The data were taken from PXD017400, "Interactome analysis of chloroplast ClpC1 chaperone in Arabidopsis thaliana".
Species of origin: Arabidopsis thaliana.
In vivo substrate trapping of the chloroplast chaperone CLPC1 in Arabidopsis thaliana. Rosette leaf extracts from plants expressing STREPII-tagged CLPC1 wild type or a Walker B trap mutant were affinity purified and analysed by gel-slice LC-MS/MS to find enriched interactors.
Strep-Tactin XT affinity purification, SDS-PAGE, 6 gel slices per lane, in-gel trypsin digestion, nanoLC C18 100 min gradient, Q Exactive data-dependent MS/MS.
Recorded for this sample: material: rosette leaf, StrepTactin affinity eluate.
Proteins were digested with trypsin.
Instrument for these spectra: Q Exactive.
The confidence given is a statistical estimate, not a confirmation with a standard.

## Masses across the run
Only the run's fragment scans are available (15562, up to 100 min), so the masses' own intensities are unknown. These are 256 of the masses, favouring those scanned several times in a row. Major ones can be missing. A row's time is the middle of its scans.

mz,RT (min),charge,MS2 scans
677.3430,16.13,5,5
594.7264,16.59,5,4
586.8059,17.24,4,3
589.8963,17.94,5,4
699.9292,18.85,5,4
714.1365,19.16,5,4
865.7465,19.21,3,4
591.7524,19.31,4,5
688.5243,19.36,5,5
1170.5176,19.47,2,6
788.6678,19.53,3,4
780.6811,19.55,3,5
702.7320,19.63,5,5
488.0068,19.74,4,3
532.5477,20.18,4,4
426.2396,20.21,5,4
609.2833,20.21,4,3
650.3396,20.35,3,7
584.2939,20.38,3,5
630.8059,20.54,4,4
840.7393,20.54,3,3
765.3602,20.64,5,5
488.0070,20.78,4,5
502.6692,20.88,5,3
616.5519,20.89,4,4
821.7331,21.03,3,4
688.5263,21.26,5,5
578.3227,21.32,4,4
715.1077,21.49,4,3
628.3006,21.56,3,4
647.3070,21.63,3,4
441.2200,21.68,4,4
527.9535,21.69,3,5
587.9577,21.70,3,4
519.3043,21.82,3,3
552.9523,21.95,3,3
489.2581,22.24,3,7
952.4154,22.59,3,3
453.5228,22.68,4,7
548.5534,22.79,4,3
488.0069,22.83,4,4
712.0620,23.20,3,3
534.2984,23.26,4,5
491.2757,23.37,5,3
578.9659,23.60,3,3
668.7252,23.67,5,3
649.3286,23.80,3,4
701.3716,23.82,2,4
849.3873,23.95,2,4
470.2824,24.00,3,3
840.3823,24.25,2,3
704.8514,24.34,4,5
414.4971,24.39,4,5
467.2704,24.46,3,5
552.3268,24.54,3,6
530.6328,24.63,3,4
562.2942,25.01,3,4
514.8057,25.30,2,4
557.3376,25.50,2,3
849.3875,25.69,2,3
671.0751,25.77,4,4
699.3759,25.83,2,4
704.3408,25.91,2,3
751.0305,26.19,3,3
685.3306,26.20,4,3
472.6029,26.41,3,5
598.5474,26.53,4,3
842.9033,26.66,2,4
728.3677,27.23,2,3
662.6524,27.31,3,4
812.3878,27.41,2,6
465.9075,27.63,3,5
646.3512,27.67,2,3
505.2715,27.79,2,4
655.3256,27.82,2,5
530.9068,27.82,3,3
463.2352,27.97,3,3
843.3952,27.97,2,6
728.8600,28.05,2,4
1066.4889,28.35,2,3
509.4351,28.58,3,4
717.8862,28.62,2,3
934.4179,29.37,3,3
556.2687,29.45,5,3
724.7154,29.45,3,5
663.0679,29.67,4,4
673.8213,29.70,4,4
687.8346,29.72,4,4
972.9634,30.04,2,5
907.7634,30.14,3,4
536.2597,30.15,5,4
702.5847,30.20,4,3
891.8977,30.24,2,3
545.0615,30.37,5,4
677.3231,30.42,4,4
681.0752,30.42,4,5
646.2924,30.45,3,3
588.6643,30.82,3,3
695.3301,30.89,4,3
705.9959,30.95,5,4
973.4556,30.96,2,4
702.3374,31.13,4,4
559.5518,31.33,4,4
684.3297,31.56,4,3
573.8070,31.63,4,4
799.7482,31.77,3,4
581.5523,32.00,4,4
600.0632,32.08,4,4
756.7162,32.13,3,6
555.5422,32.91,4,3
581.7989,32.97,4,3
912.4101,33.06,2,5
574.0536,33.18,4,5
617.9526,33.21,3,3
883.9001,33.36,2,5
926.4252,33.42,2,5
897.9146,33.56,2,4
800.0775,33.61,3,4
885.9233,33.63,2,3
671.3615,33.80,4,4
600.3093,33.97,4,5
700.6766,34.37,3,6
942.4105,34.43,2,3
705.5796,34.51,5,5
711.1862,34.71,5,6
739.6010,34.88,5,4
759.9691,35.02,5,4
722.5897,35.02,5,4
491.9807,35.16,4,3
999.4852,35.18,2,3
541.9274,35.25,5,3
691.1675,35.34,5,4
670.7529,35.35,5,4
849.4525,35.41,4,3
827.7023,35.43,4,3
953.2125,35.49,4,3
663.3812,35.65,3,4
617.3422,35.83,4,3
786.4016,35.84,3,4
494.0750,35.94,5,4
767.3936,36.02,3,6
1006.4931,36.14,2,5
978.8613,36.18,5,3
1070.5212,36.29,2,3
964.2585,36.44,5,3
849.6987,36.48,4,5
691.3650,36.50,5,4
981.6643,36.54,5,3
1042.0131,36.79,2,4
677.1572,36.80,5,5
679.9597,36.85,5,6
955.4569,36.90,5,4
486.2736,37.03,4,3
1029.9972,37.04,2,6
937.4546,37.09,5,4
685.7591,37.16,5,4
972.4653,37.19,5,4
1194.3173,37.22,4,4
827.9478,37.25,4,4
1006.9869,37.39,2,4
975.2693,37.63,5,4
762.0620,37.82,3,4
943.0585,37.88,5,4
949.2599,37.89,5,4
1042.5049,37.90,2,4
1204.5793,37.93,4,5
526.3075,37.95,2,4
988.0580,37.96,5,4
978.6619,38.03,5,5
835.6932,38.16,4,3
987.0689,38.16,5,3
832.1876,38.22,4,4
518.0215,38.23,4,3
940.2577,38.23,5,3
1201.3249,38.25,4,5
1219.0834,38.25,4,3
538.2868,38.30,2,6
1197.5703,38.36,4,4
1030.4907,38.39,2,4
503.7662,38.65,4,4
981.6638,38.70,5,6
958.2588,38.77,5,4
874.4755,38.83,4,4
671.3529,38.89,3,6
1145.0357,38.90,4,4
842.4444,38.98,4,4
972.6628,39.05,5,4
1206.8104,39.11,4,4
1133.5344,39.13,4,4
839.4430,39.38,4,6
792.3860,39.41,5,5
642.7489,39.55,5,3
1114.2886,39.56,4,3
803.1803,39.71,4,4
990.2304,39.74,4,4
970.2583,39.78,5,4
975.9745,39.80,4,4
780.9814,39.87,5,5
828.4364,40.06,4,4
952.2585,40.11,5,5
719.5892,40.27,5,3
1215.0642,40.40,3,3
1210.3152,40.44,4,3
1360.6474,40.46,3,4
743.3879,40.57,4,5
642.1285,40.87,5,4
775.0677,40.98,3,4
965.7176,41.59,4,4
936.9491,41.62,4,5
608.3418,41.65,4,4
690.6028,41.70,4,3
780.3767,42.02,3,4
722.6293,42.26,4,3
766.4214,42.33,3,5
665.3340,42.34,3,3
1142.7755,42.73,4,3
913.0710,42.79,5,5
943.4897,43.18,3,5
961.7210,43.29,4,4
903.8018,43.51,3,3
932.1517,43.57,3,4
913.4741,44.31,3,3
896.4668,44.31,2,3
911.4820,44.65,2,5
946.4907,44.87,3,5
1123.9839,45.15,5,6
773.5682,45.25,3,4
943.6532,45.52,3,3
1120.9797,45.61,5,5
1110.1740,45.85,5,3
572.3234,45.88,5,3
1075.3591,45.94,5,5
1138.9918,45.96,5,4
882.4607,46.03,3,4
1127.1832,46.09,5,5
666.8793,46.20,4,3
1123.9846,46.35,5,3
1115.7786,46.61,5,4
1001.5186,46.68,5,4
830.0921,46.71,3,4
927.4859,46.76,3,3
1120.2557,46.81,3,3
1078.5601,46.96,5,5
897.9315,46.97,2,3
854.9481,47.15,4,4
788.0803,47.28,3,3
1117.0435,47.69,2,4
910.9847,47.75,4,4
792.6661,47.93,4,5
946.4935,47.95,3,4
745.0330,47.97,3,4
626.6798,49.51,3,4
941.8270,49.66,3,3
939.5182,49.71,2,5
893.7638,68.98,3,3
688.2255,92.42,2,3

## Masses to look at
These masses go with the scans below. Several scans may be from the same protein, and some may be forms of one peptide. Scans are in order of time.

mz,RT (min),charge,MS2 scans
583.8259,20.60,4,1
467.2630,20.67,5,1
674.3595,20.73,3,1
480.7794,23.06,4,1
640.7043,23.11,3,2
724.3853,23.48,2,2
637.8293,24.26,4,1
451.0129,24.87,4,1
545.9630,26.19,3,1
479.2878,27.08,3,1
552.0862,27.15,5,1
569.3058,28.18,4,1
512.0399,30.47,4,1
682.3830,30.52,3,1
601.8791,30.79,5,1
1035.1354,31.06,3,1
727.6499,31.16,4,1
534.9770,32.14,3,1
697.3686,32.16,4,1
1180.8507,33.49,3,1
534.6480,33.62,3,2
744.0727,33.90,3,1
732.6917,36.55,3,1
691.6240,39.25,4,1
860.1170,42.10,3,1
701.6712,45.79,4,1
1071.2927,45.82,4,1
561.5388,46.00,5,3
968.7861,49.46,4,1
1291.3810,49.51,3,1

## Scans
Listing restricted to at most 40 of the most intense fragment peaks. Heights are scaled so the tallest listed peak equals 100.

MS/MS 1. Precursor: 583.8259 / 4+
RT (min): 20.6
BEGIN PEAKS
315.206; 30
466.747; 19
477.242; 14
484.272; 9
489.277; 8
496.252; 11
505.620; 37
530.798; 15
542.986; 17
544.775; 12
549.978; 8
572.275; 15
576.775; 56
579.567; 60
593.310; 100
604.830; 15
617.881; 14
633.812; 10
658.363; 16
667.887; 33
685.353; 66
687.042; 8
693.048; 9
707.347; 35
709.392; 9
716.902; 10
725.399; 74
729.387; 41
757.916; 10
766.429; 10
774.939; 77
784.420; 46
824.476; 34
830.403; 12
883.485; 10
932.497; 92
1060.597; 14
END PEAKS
Peptide candidates:
  KQEEGIVVNKFKPKNPYTGR [0.90]
From: Ferredoxin--NADP reductase, leaf isozyme 1, chloroplastic (LFNR1, Q9FKW6)
Peaks accounted for: 466.747 is y8^2; 496.252 is y4; 530.798 is y9^2; 549.978 is y14^3; 572.275 is b5; 579.567 is precursor-NH3^4; 593.310 is y5; 685.353 is b6; 707.347 is y6; 716.902 is y12-NH3^2; 725.399 is y12^2; 766.429 is y13-NH3^2; 774.939 is y13^2; 784.420 is b7; 824.476 is y14^2; 883.485 is b8; 932.497 is y8; 1060.597 is y9

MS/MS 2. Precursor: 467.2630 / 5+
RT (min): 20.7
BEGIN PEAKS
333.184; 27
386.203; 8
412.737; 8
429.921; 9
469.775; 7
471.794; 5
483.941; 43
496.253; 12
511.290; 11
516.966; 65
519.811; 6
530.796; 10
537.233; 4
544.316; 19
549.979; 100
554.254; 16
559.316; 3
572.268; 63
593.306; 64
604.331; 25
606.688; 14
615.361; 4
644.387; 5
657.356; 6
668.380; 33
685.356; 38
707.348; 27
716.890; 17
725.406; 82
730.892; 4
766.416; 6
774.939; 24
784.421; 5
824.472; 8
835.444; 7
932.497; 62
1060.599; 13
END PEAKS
Same neutral mass as scan 1, at another charge and at about the same time. The peaks in common include scan 1's y6, y8, y9, y9^2, y12^2, y13^2, y14^2 and y14^3.
Peptide candidates:
  KQEEGIVVNKFKPKNPYTGR [0.99]
From: Ferredoxin--NADP reductase, leaf isozyme 1, chloroplastic (LFNR1, Q9FKW6)
Peaks accounted for: 333.184 is y3; 386.203 is b3; 483.941 is y12^3; 496.253 is y4; 516.966 is y13^3; 530.796 is y9^2; 549.979 is y14^3; 554.254 is b5-H2O; 572.268 is b5; 593.306 is y5; 604.331 is y10^2; 606.688 is y16^3; 657.356 is a6; 668.380 is y11^2; 685.356 is b6; 707.348 is y6; 716.890 is y12-NH3^2; 725.406 is y12^2; 766.416 is b7-H2O; 774.939 is y13^2; 784.421 is b7; 824.472 is y14^2; 835.444 is y7; 932.497 is y8; 1060.599 is y9

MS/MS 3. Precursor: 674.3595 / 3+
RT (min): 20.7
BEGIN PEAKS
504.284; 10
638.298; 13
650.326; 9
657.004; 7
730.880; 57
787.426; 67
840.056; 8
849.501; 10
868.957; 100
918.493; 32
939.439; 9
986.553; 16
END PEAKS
Peptide candidates:
  ANVYLDSSGKHNKFAITR [0.90]
From: ACT domain-containing protein ACR11 (ACR11, Q9FZ47)
Peaks accounted for: 730.880 is y13^2; 787.426 is y14^2; 849.501 is y7; 868.957 is y15^2; 918.493 is y16^2; 986.553 is y8

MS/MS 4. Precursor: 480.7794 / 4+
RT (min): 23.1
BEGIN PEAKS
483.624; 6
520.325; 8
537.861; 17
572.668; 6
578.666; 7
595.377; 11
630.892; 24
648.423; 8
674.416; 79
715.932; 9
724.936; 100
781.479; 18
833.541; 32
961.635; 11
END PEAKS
Peptide candidates:
  SVGDLTSADLKGKKVFVR [0.99]
From: Phosphoglycerate kinase 1, chloroplastic (PGK1, Q9LD57)
Peaks accounted for: 483.624 is y13^3; 520.325 is y4; 537.861 is y9^2; 578.666 is y16^3; 595.377 is y10^2; 630.892 is y11^2; 648.423 is y5; 674.416 is y12^2; 715.932 is y13-H2O^2; 724.936 is y13^2; 781.479 is y14^2; 833.541 is y7; 961.635 is y8

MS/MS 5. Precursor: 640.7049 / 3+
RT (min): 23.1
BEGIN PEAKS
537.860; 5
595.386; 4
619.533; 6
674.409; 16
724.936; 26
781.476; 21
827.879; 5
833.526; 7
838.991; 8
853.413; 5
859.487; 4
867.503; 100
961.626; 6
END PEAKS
Same neutral mass as scan 4, in a different charge state and at about the same time. Recurring here: that scan's y7, y8, y9^2, y10^2, y12^2, y13^2 and y14^2.
Peptide candidates:
  SVGDLTSADLKGKKVFVR [0.99]
From: Phosphoglycerate kinase 1, chloroplastic (PGK1, Q9LD57)
Peaks accounted for: 537.860 is y9^2; 595.386 is y10^2; 674.409 is y12^2; 724.936 is y13^2; 781.476 is y14^2; 833.526 is y7; 838.991 is y15^2; 867.503 is y16^2; 961.626 is y8

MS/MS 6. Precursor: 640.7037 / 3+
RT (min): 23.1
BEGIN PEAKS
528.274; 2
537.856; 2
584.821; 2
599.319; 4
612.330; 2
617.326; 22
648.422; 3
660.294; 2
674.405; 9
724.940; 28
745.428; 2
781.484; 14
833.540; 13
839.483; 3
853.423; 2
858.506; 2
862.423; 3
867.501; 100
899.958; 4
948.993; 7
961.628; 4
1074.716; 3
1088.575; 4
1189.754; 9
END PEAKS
Same neutral mass as scan 4, in a different charge state and at about the same time. Shared peaks include that scan's y5, y7, y8, y9^2, y12^2, y13^2 and y14^2.
Peptide candidates:
  SVGDLTSADLKGKKVFVR [0.99]
From: Phosphoglycerate kinase 1, chloroplastic (PGK1, Q9LD57)
Peaks accounted for: 537.856 is y9^2; 648.422 is y5; 674.405 is y12^2; 724.940 is y13^2; 781.484 is y14^2; 833.540 is y7; 858.506 is y16-H2O^2; 867.501 is y16^2; 961.628 is y8; 1074.716 is y9; 1189.754 is y10

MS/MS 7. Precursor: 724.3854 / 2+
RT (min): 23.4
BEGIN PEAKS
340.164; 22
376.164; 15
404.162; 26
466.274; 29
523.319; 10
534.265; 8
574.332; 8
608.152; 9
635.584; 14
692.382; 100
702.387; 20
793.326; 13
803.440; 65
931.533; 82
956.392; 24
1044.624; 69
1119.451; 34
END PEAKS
Peptide candidates:
  [Acetyl]-M[Oxidation]DVIKTQQISAR [0.90]
From: 26S proteasome non-ATPase regulatory subunit 7 homolog A (RPN8A, O24412) (or a close relative)
Peaks accounted for: 466.274 is y8^2; 574.332 is y5; 692.382 is precursor-CH4SO^2; 702.387 is y6; 803.440 is y7; 931.533 is y8; 1044.624 is y9

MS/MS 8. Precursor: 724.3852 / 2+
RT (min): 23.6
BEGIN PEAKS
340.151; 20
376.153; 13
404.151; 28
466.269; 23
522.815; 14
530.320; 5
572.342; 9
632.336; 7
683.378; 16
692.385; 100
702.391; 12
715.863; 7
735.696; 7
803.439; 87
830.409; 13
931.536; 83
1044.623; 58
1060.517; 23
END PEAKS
Same precursor as scan 7 and at about the same time. The peaks in common include scan 7's y6, y7, y8, y8^2 and y9.
Peptide candidates:
  [Acetyl]-M[Oxidation]DVIKTQQISAR [0.90]
From: 26S proteasome non-ATPase regulatory subunit 7 homolog A (RPN8A, O24412) (or a close relative)
Peaks accounted for: 340.151 is b3-CH4SO; 376.153 is a3; 404.151 is b3; 466.269 is y8^2; 522.815 is y9^2; 572.342 is y10^2; 692.385 is precursor-CH4SO^2; 702.391 is y6; 715.863 is precursor-NH3^2; 803.439 is y7; 931.536 is y8; 1044.623 is y9

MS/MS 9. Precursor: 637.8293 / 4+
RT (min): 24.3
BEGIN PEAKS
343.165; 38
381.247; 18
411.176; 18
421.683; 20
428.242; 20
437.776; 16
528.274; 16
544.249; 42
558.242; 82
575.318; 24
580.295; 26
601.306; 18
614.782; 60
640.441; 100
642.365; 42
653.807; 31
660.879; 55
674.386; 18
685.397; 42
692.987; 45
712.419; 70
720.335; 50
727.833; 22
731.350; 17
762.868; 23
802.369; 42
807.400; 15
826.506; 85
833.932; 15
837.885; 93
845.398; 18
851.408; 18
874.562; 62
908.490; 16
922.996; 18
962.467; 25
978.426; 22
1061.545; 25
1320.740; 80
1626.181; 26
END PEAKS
Peptide candidates:
  C[Propionamide]VHNNPQGGHLPDYAPHPAIVLK [0.35]
From: Bifunctional nuclease 1 (BBD1, Q9FWS6), if the peptide is right
Peaks accounted for: 411.176 is b3; 437.776 is y8^2; 558.242 is b10^2; 614.782 is b11^2; 640.441 is y6; 660.879 is y12^2; 692.987 is b19^3; 802.369 is b14^2; 837.885 is b15^2; 874.562 is y8; 978.426 is b9; 1320.740 is y12

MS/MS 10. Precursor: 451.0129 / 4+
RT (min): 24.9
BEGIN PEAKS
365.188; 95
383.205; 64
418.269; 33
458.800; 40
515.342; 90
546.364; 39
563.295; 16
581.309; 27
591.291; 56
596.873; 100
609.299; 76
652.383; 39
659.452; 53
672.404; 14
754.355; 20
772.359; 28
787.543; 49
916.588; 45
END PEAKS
Peptide candidates:
  ERPPEYLEKIKGLTK [0.99]
From: hypothetical protein (AT9943_LOCUS7852, A0A7G2EEC1)
Peaks accounted for: 383.205 is b3; 418.269 is y4; 458.800 is y8^2; 515.342 is y9^2; 546.364 is y5; 563.295 is b9-NH3^2; 581.309 is a5; 591.291 is b5-H2O; 596.873 is y10^2; 609.299 is b5; 652.383 is y11-H2O^2; 659.452 is y6; 754.355 is b6-H2O; 772.359 is b6; 787.543 is y7; 916.588 is y8

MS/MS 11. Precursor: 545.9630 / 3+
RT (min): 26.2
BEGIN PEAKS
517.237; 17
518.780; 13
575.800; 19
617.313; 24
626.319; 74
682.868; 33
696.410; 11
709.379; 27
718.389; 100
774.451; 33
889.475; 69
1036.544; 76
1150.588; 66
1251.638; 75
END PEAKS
Peptide candidates:
  TVALTNFDTERLQK [0.99]
From: hypothetical protein (AT9943_LOCUS7852, A0A7G2EEC1)
Peaks accounted for: 518.780 is y8^2; 575.800 is y9^2; 617.313 is y10-H2O^2; 626.319 is y10^2; 682.868 is y11^2; 709.379 is y12-H2O^2; 718.389 is y12^2; 774.451 is y6; 889.475 is y7; 1036.544 is y8; 1150.588 is y9; 1251.638 is y10

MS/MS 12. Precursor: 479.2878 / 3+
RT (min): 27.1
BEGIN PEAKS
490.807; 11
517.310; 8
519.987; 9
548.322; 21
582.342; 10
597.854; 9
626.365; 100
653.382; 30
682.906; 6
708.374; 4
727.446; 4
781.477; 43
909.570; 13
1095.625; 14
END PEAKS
Peptide candidates:
  AIGVDAKKAFLFR [0.99]
From: Chloroplast stem-loop binding protein of 41 kDa a, chloroplastic (CSP41A, Q9LYA9)
Peaks accounted for: 490.807 is y8^2; 548.322 is y9^2; 582.342 is y4; 597.854 is y10^2; 626.365 is y11^2; 653.382 is y5; 682.906 is y12^2; 781.477 is y6; 909.570 is y7; 1095.625 is y9

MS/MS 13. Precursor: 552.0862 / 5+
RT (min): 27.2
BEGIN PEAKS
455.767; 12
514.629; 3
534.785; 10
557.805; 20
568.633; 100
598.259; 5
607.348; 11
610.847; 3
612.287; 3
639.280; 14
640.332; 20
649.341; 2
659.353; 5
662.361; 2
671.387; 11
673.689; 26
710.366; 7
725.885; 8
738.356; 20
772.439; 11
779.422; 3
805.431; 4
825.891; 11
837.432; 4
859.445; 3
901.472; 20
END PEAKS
Peptide candidates:
  DGRFYVVTDPRDDNPVNPRPGTLR [0.90]
From: Probable pectate lyase 1 (At1g04680, Q940Q1)
Peaks accounted for: 455.767 is y8^2; 568.633 is y15^3; 598.259 is PRDDN internal; 610.847 is y11^2; 639.280 is b5; 659.353 is y12-H2O^2; 673.689 is y18^3; 710.366 is a6; 725.885 is y13^2; 738.356 is b6; 825.891 is b14^2; 837.432 is b7

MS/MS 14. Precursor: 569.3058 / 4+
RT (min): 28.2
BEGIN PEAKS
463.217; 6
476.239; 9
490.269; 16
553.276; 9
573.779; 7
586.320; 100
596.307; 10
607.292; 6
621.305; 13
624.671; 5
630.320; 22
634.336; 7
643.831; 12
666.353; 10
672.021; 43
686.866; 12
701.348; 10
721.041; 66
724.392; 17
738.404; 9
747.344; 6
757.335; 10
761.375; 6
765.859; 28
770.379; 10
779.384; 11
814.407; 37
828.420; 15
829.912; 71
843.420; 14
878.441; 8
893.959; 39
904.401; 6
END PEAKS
Peptide candidates:
  LFNLKKEDDVRTYVNTYR [0.99]
From: Small ribosomal subunit protein eS6z (RPS6A, O48549)
Peaks accounted for: 553.276 is y4; 586.320 is y9^2; 596.307 is y14^3; 634.336 is y5-H2O; 643.831 is y10^2; 672.021 is y16^3; 701.348 is y11^2; 721.041 is y17^3; 765.859 is y12^2; 829.912 is y13^2; 893.959 is y14^2

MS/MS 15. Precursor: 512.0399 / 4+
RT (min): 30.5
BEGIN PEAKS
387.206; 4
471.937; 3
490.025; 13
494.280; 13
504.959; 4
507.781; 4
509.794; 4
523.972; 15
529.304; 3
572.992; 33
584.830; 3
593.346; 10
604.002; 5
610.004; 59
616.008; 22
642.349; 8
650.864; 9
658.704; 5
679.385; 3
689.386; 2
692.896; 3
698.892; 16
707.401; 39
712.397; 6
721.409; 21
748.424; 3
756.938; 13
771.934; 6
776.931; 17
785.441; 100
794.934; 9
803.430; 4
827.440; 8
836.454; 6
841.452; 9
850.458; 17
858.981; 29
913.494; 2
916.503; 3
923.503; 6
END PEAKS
Peptide candidates:
  AKEFGVIDRILWRGQEK [0.99]
From: ATP-dependent Clp protease proteolytic subunit-related protein 3, chloroplastic (CLPR3, Q8L770)
Peaks accounted for: 471.937 is y11^3; 494.280 is y16^4; 504.959 is y12^3; 507.781 is precursor-NH3^4; 523.972 is y13^3; 572.992 is y14^3; 584.830 is y9-NH3^2; 593.346 is y9^2; 616.008 is y15^3; 642.349 is y10-NH3^2; 650.864 is y10^2; 658.704 is y16^3; 698.892 is y11-NH3^2; 707.401 is y11^2; 748.424 is y12-NH3^2; 756.938 is y12^2; 776.931 is y13-NH3^2; 785.441 is y13^2; 803.430 is y6; 850.458 is y14-NH3^2; 858.981 is y14^2; 916.503 is y7; 923.503 is y15^2

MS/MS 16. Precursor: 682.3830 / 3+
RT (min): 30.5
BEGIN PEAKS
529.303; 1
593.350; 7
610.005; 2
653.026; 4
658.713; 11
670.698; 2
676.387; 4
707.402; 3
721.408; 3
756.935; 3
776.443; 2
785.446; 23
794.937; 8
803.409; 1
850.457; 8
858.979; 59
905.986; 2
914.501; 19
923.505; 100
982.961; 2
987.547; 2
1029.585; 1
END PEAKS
Same neutral mass as scan 15, at another charge and at about the same time. Recurring here: scan 15's y9^2, y11^2, y12^2, y13^2, y14^2 and y15^2.
Peptide candidates:
  AKEFGVIDRILWRGQEK [0.99]
From: ATP-dependent Clp protease proteolytic subunit-related protein 3, chloroplastic (CLPR3, Q8L770)
Peaks accounted for: 593.350 is y9^2; 707.402 is y11^2; 756.935 is y12^2; 776.443 is y13-H2O^2; 785.446 is y13^2; 803.409 is y6; 858.979 is y14^2; 914.501 is y15-H2O^2; 923.505 is y15^2; 987.547 is y16^2; 1029.585 is y8

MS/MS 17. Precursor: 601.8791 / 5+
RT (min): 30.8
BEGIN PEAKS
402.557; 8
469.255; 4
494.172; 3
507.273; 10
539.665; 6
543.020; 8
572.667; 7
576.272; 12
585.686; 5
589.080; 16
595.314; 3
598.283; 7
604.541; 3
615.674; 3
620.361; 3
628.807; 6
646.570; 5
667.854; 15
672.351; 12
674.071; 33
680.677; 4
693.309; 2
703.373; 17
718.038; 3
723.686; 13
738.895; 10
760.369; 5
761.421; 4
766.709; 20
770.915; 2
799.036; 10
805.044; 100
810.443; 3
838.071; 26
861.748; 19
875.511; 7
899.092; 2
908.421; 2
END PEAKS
Peptide candidates:
  M[Oxidation]M[Oxidation]QAVDEERYDEAAEWRDKLGQFR [0.99]
From: Bifunctional nuclease 1 (BBD1, Q9FWS6)
Peaks accounted for: 402.557 is y9^3; 469.255 is y11^3; 494.172 is b4; 507.273 is y4; 589.080 is precursor-CH4SO^5; 598.283 is precursor-H2O^5; 620.361 is y5; 667.854 is y10^2; 680.677 is y16^3; 703.373 is y11^2; 723.686 is y17^3; 738.895 is y12^2; 766.709 is y18^3; 805.044 is y19^3; 838.071 is y20^3; 861.748 is y21^3

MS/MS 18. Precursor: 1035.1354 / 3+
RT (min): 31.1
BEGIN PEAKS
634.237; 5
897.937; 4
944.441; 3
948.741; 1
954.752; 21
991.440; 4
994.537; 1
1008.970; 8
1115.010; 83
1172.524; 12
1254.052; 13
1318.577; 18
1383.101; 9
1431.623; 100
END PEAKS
Peptide candidates:
  IQPEEYDPDEYAIQRNEDESSSYGLR [0.90]
From: hypothetical protein (AT9943_LOCUS2717, A0A7G2E0N1)
Peaks accounted for: 634.237 is PEEYD internal; 944.441 is y16^2; 954.752 is y24^3; 1008.970 is y17^2; 1115.010 is y19^2; 1172.524 is y20^2; 1254.052 is y21^2; 1318.577 is y22^2; 1383.101 is y23^2; 1431.623 is y24^2

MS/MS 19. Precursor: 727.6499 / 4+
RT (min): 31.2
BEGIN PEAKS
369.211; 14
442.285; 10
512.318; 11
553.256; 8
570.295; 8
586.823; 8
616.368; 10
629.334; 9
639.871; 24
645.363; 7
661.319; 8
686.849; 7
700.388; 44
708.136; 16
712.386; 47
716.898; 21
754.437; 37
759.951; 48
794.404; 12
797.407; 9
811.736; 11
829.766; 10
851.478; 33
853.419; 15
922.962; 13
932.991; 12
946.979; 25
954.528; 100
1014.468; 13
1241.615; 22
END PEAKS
Peptide candidates: unidentified

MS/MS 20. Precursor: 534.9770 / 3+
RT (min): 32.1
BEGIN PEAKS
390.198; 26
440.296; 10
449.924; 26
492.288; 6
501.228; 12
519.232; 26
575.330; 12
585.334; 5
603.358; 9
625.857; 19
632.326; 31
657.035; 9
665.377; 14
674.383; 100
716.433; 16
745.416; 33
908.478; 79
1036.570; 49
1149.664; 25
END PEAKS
Peptide candidates:
  AAIPTIKYLIEN[Deamidated]GAK [0.95]
From: Phosphoglycerate kinase 1, chloroplastic (PGK1, Q9LD57)
Peaks accounted for: 390.198 is y4; 449.924 is y12^3; 501.228 is y5-H2O; 575.330 is y10^2; 625.857 is y11^2; 632.326 is y6; 665.377 is y12-H2O^2; 674.383 is y12^2; 716.433 is PTIKYL internal; 745.416 is y7; 908.478 is y8; 1036.570 is y9; 1149.664 is y10

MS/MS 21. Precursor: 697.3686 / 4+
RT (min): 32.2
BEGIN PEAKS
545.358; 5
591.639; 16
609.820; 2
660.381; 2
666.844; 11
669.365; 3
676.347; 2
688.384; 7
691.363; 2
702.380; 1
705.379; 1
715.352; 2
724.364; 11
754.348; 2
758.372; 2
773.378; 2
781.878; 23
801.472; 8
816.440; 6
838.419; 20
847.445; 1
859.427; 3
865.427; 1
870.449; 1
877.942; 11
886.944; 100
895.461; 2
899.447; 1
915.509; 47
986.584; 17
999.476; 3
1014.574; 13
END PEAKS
Peptide candidates:
  VFVRADLNVPLDDNQTITDDTRIR [0.99]
From: Phosphoglycerate kinase 1, chloroplastic (PGK1, Q9LD57)
Peaks accounted for: 545.358 is y4; 591.639 is y15^3; 609.820 is y10^2; 660.381 is y5; 666.844 is y11^2; 688.384 is b6; 715.352 is y12-H2O^2; 724.364 is y12^2; 758.372 is y6-NH3; 773.378 is y13-NH3^2; 781.878 is y13^2; 801.472 is b7; 838.419 is y14^2; 847.445 is y22^3; 859.427 is y7-NH3; 877.942 is y15-H2O^2; 886.944 is y15^2; 899.447 is b16^2; 915.509 is b8; 986.584 is a9; 1014.574 is b9

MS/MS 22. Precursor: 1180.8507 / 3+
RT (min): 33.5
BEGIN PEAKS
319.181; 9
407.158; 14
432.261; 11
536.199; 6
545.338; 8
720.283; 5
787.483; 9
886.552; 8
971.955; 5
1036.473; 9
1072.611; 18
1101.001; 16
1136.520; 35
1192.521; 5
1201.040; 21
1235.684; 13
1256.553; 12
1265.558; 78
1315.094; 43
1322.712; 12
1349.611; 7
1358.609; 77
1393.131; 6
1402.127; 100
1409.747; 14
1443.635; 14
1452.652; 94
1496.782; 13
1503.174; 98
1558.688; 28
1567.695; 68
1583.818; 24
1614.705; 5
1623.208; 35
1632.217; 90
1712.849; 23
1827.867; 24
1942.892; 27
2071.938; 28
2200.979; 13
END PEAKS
Peptide candidates:
  NYEETTSSVEEAEEDDESSSSYGEVNKIIGSR [0.99]
From: Signal recognition particle 43 kDa protein, chloroplastic (CAO, O22265)
Peaks accounted for: 407.158 is b3; 432.261 is y4; 536.199 is b4; 545.338 is y5; 720.283 is b6-H2O; 787.483 is y7; 886.552 is y8; 971.955 is y18^2; 1036.473 is y19^2; 1072.611 is y10; 1101.001 is y20^2; 1136.520 is y21^2; 1192.521 is y22-NH3^2; 1201.040 is y22^2; 1235.684 is y11; 1256.553 is y23-H2O^2; 1265.558 is y23^2; 1315.094 is y24^2; 1322.712 is y12; 1349.611 is y25-H2O^2; 1358.609 is y25^2; 1393.131 is y26-H2O^2; 1402.127 is y26^2; 1409.747 is y13; 1443.635 is y27-H2O^2; 1452.652 is y27^2; 1496.782 is y14; 1503.174 is y28^2; 1558.688 is y29-H2O^2; 1567.695 is y29^2; 1583.818 is y15; 1623.208 is y30-H2O^2; 1632.217 is y30^2; 1712.849 is y16; 1827.867 is y17; 1942.892 is y18; 2071.938 is y19; 2200.979 is y20

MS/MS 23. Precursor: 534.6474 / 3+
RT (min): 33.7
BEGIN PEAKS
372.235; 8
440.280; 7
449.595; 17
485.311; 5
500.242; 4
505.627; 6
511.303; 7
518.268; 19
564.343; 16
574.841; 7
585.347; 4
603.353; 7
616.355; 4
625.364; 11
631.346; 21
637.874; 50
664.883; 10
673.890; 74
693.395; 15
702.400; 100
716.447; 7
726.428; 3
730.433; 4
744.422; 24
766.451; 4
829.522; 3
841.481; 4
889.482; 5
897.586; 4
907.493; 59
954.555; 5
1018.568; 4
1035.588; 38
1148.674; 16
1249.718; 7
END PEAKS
Compared with scan 20, the neutral mass is about 0.99 Da lighter. Shifted by that mass: that scan's y6 to 631.346, y7 to 744.422, y8 to 907.493, y9 to 1035.588, y10 to 1148.674.
Peptide candidates:
  AAIPTIKYLIENGAK [0.99]
From: Phosphoglycerate kinase 1, chloroplastic (PGK1, Q9LD57)
Peaks accounted for: 449.595 is y12^3; 574.841 is y10^2; 603.353 is PTIKY internal; 616.355 is y11-H2O^2; 625.364 is y11^2; 631.346 is y6; 664.883 is y12-H2O^2; 673.890 is y12^2; 730.433 is y13^2; 744.422 is y7; 841.481 is b8-NH3; 889.482 is y8-H2O; 907.493 is y8; 1018.568 is y9-NH3; 1035.588 is y9; 1148.674 is y10; 1249.718 is y11

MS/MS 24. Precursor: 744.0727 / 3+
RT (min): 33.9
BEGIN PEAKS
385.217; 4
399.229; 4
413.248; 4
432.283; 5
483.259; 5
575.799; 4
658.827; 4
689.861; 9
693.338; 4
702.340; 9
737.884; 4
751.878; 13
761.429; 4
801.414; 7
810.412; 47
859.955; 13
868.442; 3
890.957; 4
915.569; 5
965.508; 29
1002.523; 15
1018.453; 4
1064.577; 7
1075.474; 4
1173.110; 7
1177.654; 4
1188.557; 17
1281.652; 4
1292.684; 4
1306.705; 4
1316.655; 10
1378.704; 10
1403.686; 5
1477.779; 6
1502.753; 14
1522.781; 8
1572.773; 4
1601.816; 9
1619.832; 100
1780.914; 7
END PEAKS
Peptide candidates:
  IIADVVPSEEFDKNAGIKSVV [0.90]
From: ATP-dependent Clp protease proteolytic subunit-related protein 3, chloroplastic (CLPR3, Q8L770)
Peaks accounted for: 432.283 is y4; 801.414 is y15-H2O^2; 810.412 is y15^2; 859.955 is y16^2; 890.957 is b17-H2O^2; 915.569 is y9; 1002.523 is y19^2; 1177.654 is y11; 1306.705 is y12; 1522.781 is y14; 1601.816 is y15-H2O; 1619.832 is y15; 1780.914 is b17-H2O

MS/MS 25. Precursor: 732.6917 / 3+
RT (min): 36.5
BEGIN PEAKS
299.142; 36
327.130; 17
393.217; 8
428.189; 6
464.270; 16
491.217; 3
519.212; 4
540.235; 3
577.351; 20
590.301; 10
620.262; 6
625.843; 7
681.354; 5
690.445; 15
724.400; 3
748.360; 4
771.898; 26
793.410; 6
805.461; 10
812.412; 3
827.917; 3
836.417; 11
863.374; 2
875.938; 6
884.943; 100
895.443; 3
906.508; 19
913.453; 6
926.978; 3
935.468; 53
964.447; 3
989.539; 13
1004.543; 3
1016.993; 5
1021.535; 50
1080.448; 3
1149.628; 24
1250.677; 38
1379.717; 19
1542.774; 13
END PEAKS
Peptide candidates:
  YYTPEYETKDTDILAAFR [0.99]
From: Ribulose bisphosphate carboxylase large chain (rbcL, O03042)
Peaks accounted for: 299.142 is a2; 327.130 is b2; 428.189 is b3; 464.270 is y4; 491.217 is YTPE internal; 519.212 is PEYE internal; 577.351 is y5; 590.301 is y15^3; 620.262 is PEYET internal; 625.843 is y11^2; 681.354 is y12-H2O^2; 771.898 is y13^2; 805.461 is y7; 827.917 is y14-NH3^2; 836.417 is y14^2; 875.938 is y15-H2O^2; 884.943 is y15^2; 906.508 is y8; 935.468 is y16^2; 1016.993 is y17^2; 1021.535 is y9; 1149.628 is y10; 1250.677 is y11; 1379.717 is y12; 1542.774 is y13

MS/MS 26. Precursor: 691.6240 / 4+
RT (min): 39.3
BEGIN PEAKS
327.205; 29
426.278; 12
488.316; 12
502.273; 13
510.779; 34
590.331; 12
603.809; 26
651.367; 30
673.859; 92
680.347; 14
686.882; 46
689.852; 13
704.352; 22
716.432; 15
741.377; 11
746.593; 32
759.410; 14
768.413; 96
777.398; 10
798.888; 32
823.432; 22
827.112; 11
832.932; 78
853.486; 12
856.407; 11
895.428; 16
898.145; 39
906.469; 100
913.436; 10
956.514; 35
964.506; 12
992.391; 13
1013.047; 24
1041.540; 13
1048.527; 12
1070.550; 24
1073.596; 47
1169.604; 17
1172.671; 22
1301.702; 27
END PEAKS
Peptide candidates:
  VINVLEGQVFEYAEVDEIVEKRGK [0.99]
From: Signal recognition particle 43 kDa protein, chloroplastic (CAO, O22265)
Peaks accounted for: 327.205 is b3; 426.278 is b4; 651.367 is y11^2; 680.347 is y17^3; 686.882 is y12^2; 716.432 is y6; 759.410 is y13-H2O^2; 768.413 is y13^2; 832.932 is y14^2; 853.486 is b8; 906.469 is y15^2; 1048.527 is y18^2; 1073.596 is y9; 1169.604 is y20^2; 1172.671 is y10; 1301.702 is y11

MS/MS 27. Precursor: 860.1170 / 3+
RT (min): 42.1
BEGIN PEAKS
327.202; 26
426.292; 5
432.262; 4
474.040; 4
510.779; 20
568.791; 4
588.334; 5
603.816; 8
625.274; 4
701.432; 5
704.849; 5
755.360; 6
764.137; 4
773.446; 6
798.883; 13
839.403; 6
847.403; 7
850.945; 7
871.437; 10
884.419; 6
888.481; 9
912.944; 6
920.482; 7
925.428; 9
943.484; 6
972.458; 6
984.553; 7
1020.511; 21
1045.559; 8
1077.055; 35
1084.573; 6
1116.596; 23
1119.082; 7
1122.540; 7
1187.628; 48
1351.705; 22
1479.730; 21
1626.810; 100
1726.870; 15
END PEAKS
Peptide candidates:
  VINVLEGQVFEYAEVDEIVEKR [0.90]
From: Signal recognition particle 43 kDa protein, chloroplastic (CAO, O22265)
Peaks accounted for: 327.202 is b3; 432.262 is y3; 773.446 is y6; 871.437 is y7-NH3; 888.481 is y7; 1020.511 is y17^2; 1077.055 is y18^2; 1116.596 is y9; 1187.628 is y10; 1479.730 is y12; 1626.810 is y13

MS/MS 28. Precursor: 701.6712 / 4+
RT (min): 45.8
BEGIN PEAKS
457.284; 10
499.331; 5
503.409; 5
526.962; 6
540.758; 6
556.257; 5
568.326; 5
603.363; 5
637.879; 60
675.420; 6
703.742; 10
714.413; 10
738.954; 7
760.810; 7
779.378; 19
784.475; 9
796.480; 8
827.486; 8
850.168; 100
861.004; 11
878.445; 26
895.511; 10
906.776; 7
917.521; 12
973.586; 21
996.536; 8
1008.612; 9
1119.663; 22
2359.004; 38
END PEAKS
Peptide candidates:
  AAIPTIKYLIENGAKVILSTHLGRPK [0.90]
From: Phosphoglycerate kinase 1, chloroplastic (PGK1, Q9LD57)
Peaks accounted for: 457.284 is y4; 637.879 is y23^4; 703.742 is y19^3; 738.954 is y14^2; 850.168 is y23^3; 895.511 is y8; 973.586 is y18^2; 1008.612 is y9

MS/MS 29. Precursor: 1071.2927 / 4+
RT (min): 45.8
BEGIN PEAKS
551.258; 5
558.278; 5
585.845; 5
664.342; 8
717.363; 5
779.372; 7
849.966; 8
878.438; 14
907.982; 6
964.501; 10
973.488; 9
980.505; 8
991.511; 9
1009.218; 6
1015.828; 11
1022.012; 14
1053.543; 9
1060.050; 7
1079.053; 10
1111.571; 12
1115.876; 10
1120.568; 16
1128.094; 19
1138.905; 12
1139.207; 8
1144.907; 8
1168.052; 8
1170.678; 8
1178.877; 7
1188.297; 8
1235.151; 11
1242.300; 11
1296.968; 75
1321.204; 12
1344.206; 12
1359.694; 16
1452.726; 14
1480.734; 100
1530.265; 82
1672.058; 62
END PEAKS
Peptide candidates:
  TVWGNPANVANVVGGETFDVVLDNN[Deamidated]GKDLDTVRPVVDWAK [0.80]
  TVWGNPANVANVVGGETFDVVLDN[Deamidated]NGKDLDTVRPVVDWAK [0.10]
The peaks do not settle the modification site.
From: Chloroplast stem-loop binding protein of 41 kDa a, chloroplastic (CSP41A, Q9LYA9)
Peaks accounted for (top candidate): 558.278 is b5; 585.845 is y10^2; 849.966 is y15^2; 964.501 is y17^2; 1022.012 is y18^2; 1053.543 is y29^3; 1128.094 is y20^2; 1170.678 is y10; 1235.151 is y22^2; 1242.300 is y35^3; 1480.734 is y27^2; 1530.265 is y28^2

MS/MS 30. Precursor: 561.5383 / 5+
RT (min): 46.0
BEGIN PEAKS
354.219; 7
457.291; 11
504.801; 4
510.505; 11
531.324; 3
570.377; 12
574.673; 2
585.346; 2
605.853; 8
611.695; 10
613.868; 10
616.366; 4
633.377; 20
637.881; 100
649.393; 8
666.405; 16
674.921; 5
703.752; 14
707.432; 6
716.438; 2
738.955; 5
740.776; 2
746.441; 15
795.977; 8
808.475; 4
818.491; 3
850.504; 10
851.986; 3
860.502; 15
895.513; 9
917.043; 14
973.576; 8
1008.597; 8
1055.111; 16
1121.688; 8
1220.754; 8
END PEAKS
The same neutral mass as scan 28, at another charge and at about the same time. Shared peaks include that scan's y4, y8, y9, y14^2, y18^2 and y19^3.
Peptide candidates:
  AAIPTIKYLIENGAKVILSTHLGRPK [0.99]
From: Phosphoglycerate kinase 1, chloroplastic (PGK1, Q9LD57)
Peaks accounted for: 354.219 is y6^2; 457.291 is y4; 504.801 is y9^2; 510.505 is y23^5; 570.377 is y5; 611.695 is y17^3; 649.393 is y18^3; 666.405 is y12-NH3^2; 674.921 is y12^2; 703.752 is y19^3; 707.432 is y6; 716.438 is PTIKYL internal; 738.955 is y14^2; 746.441 is y20^3; 795.977 is y15^2; 808.475 is y7; 851.986 is y16-NH3^2; 860.502 is y16^2; 895.513 is y8; 917.043 is y17^2; 973.576 is y18^2; 1008.597 is y9; 1055.111 is y19^2; 1121.688 is y10; 1220.754 is y11

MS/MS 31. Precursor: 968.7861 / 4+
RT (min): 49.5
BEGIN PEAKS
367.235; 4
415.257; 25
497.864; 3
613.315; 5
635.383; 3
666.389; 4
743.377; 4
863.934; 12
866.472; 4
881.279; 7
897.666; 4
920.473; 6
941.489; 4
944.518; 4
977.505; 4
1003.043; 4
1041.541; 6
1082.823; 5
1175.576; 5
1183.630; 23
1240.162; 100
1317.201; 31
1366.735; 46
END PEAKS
Peptide candidates:
  VGVAGVM[Oxidation]SHISTGGGASLELLEGKVLPGVIALDEAIPVTV [0.60]
From: Phosphoglycerate kinase 1, chloroplastic (PGK1, Q9LD57), if the peptide is right
Peaks accounted for: 367.235 is VLPG internal; 415.257 is y4; 863.934 is b19^2; 920.473 is b20^2; 1041.541 is b22^2; 1183.630 is b25^2; 1240.162 is b26^2; 1317.201 is b28^2; 1366.735 is b29^2

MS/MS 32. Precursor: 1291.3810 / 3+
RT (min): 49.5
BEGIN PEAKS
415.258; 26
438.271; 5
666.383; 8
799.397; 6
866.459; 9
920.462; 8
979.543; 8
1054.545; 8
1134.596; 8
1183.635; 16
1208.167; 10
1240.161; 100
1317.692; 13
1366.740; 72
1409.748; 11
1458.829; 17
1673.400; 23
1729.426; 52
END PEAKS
Peptide candidates:
  VGVAGVM[Oxidation]SHISTGGGASLELLEGKVLPGVIALDEAIPVTV [0.60]
From: Phosphoglycerate kinase 1, chloroplastic (PGK1, Q9LD57), if the peptide is right
Peaks accounted for: 415.258 is y4; 438.271 is PGVIA internal; 799.397 is b18^2; 920.462 is b20^2; 1054.545 is b11; 1183.635 is b25^2; 1240.161 is b26^2; 1366.740 is b29^2; 1729.426 is b36^2

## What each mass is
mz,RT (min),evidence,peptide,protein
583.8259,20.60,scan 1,KQEEGIVVNKFKPKNPYTGR,LFNR1
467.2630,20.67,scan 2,KQEEGIVVNKFKPKNPYTGR,LFNR1
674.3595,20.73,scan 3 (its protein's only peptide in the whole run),ANVYLDSSGKHNKFAITR,ACR11 (rests on one peptide)
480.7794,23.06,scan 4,SVGDLTSADLKGKKVFVR,PGK1
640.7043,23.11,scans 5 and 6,SVGDLTSADLKGKKVFVR,PGK1
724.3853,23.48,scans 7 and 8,[Acetyl]-M[Oxidation]DVIKTQQISAR,RPN8A (or a close relative)
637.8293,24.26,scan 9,C[Propionamide]VHNNPQGGHLPDYAPHPAIVLK (only a guess),"BBD1, if the peptide is right"
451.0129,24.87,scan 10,ERPPEYLEKIKGLTK,hypothetical protein (A0A7G2EEC1)
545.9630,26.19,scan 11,TVALTNFDTERLQK,hypothetical protein (A0A7G2EEC1)
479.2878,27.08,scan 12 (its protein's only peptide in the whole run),AIGVDAKKAFLFR,CSP41A (rests on one peptide)
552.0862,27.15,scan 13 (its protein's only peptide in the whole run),DGRFYVVTDPRDDNPVNPRPGTLR,At1g04680 (rests on one peptide)
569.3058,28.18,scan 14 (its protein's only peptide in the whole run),LFNLKKEDDVRTYVNTYR,RPS6A (rests on one peptide)
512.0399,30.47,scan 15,AKEFGVIDRILWRGQEK,CLPR3
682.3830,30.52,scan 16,AKEFGVIDRILWRGQEK,CLPR3
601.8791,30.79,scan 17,M[Oxidation]M[Oxidation]QAVDEERYDEAAEWRDKLGQFR,BBD1
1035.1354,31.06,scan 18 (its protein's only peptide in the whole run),IQPEEYDPDEYAIQRNEDESSSYGLR,hypothetical protein (A0A7G2E0N1) (rests on one peptide)
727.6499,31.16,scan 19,unknown,-
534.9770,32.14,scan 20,AAIPTIKYLIEN[Deamidated]GAK,PGK1
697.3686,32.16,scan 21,VFVRADLNVPLDDNQTITDDTRIR,PGK1
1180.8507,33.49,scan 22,NYEETTSSVEEAEEDDESSSSYGEVNKIIGSR,CAO
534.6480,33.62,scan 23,AAIPTIKYLIENGAK,PGK1
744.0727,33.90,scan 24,IIADVVPSEEFDKNAGIKSVV,CLPR3
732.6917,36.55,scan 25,YYTPEYETKDTDILAAFR,rbcL
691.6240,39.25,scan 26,VINVLEGQVFEYAEVDEIVEKRGK,CAO
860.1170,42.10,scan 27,VINVLEGQVFEYAEVDEIVEKR,CAO
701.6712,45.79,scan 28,AAIPTIKYLIENGAKVILSTHLGRPK,PGK1
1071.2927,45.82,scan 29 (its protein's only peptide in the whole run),TVWGNPANVANVVGGETFDVVLDNN[Deamidated]GKDLDTVRPVVDWAK (site uncertain),CSP41A (rests on one peptide)
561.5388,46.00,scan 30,AAIPTIKYLIENGAKVILSTHLGRPK,PGK1
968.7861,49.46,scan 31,VGVAGVM[Oxidation]SHISTGGGASLELLEGKVLPGVIALDEAIPVTV (uncertain),"PGK1, if the peptide is right"
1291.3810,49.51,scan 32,VGVAGVM[Oxidation]SHISTGGGASLELLEGKVLPGVIALDEAIPVTV (uncertain),"PGK1, if the peptide is right"

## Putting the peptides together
- Scans 4, 5, 6, 20, 21, 23, 28 and 30: 4 peptides of Phosphoglycerate kinase 1, chloroplastic (PGK1, Q9LD57). These scans cover residues 81-144 of its 481 residues. Scans 31 and 32 may belong here too.
- Scans 10 and 11: 2 peptides of hypothetical protein (AT9943_LOCUS7852, A0A7G2EEC1). These scans cover residues 118-132 and 194-207 of its 2252 residues.
- Scans 12 and 29: 2 peptides of Chloroplast stem-loop binding protein of 41 kDa a, chloroplastic (CSP41A, Q9LYA9). These scans cover residues 141-180 and 332-344 of its 406 residues.
- Scans 15, 16 and 24: 2 peptides of ATP-dependent Clp protease proteolytic subunit-related protein 3, chloroplastic (CLPR3, Q8L770). These scans cover residues 293-330 of its 330 residues.
- Scans 22, 26 and 27: 3 peptides of Signal recognition particle 43 kDa protein, chloroplastic (CAO, O22265). These scans cover residues 62-93 and 258-281 of its 373 residues.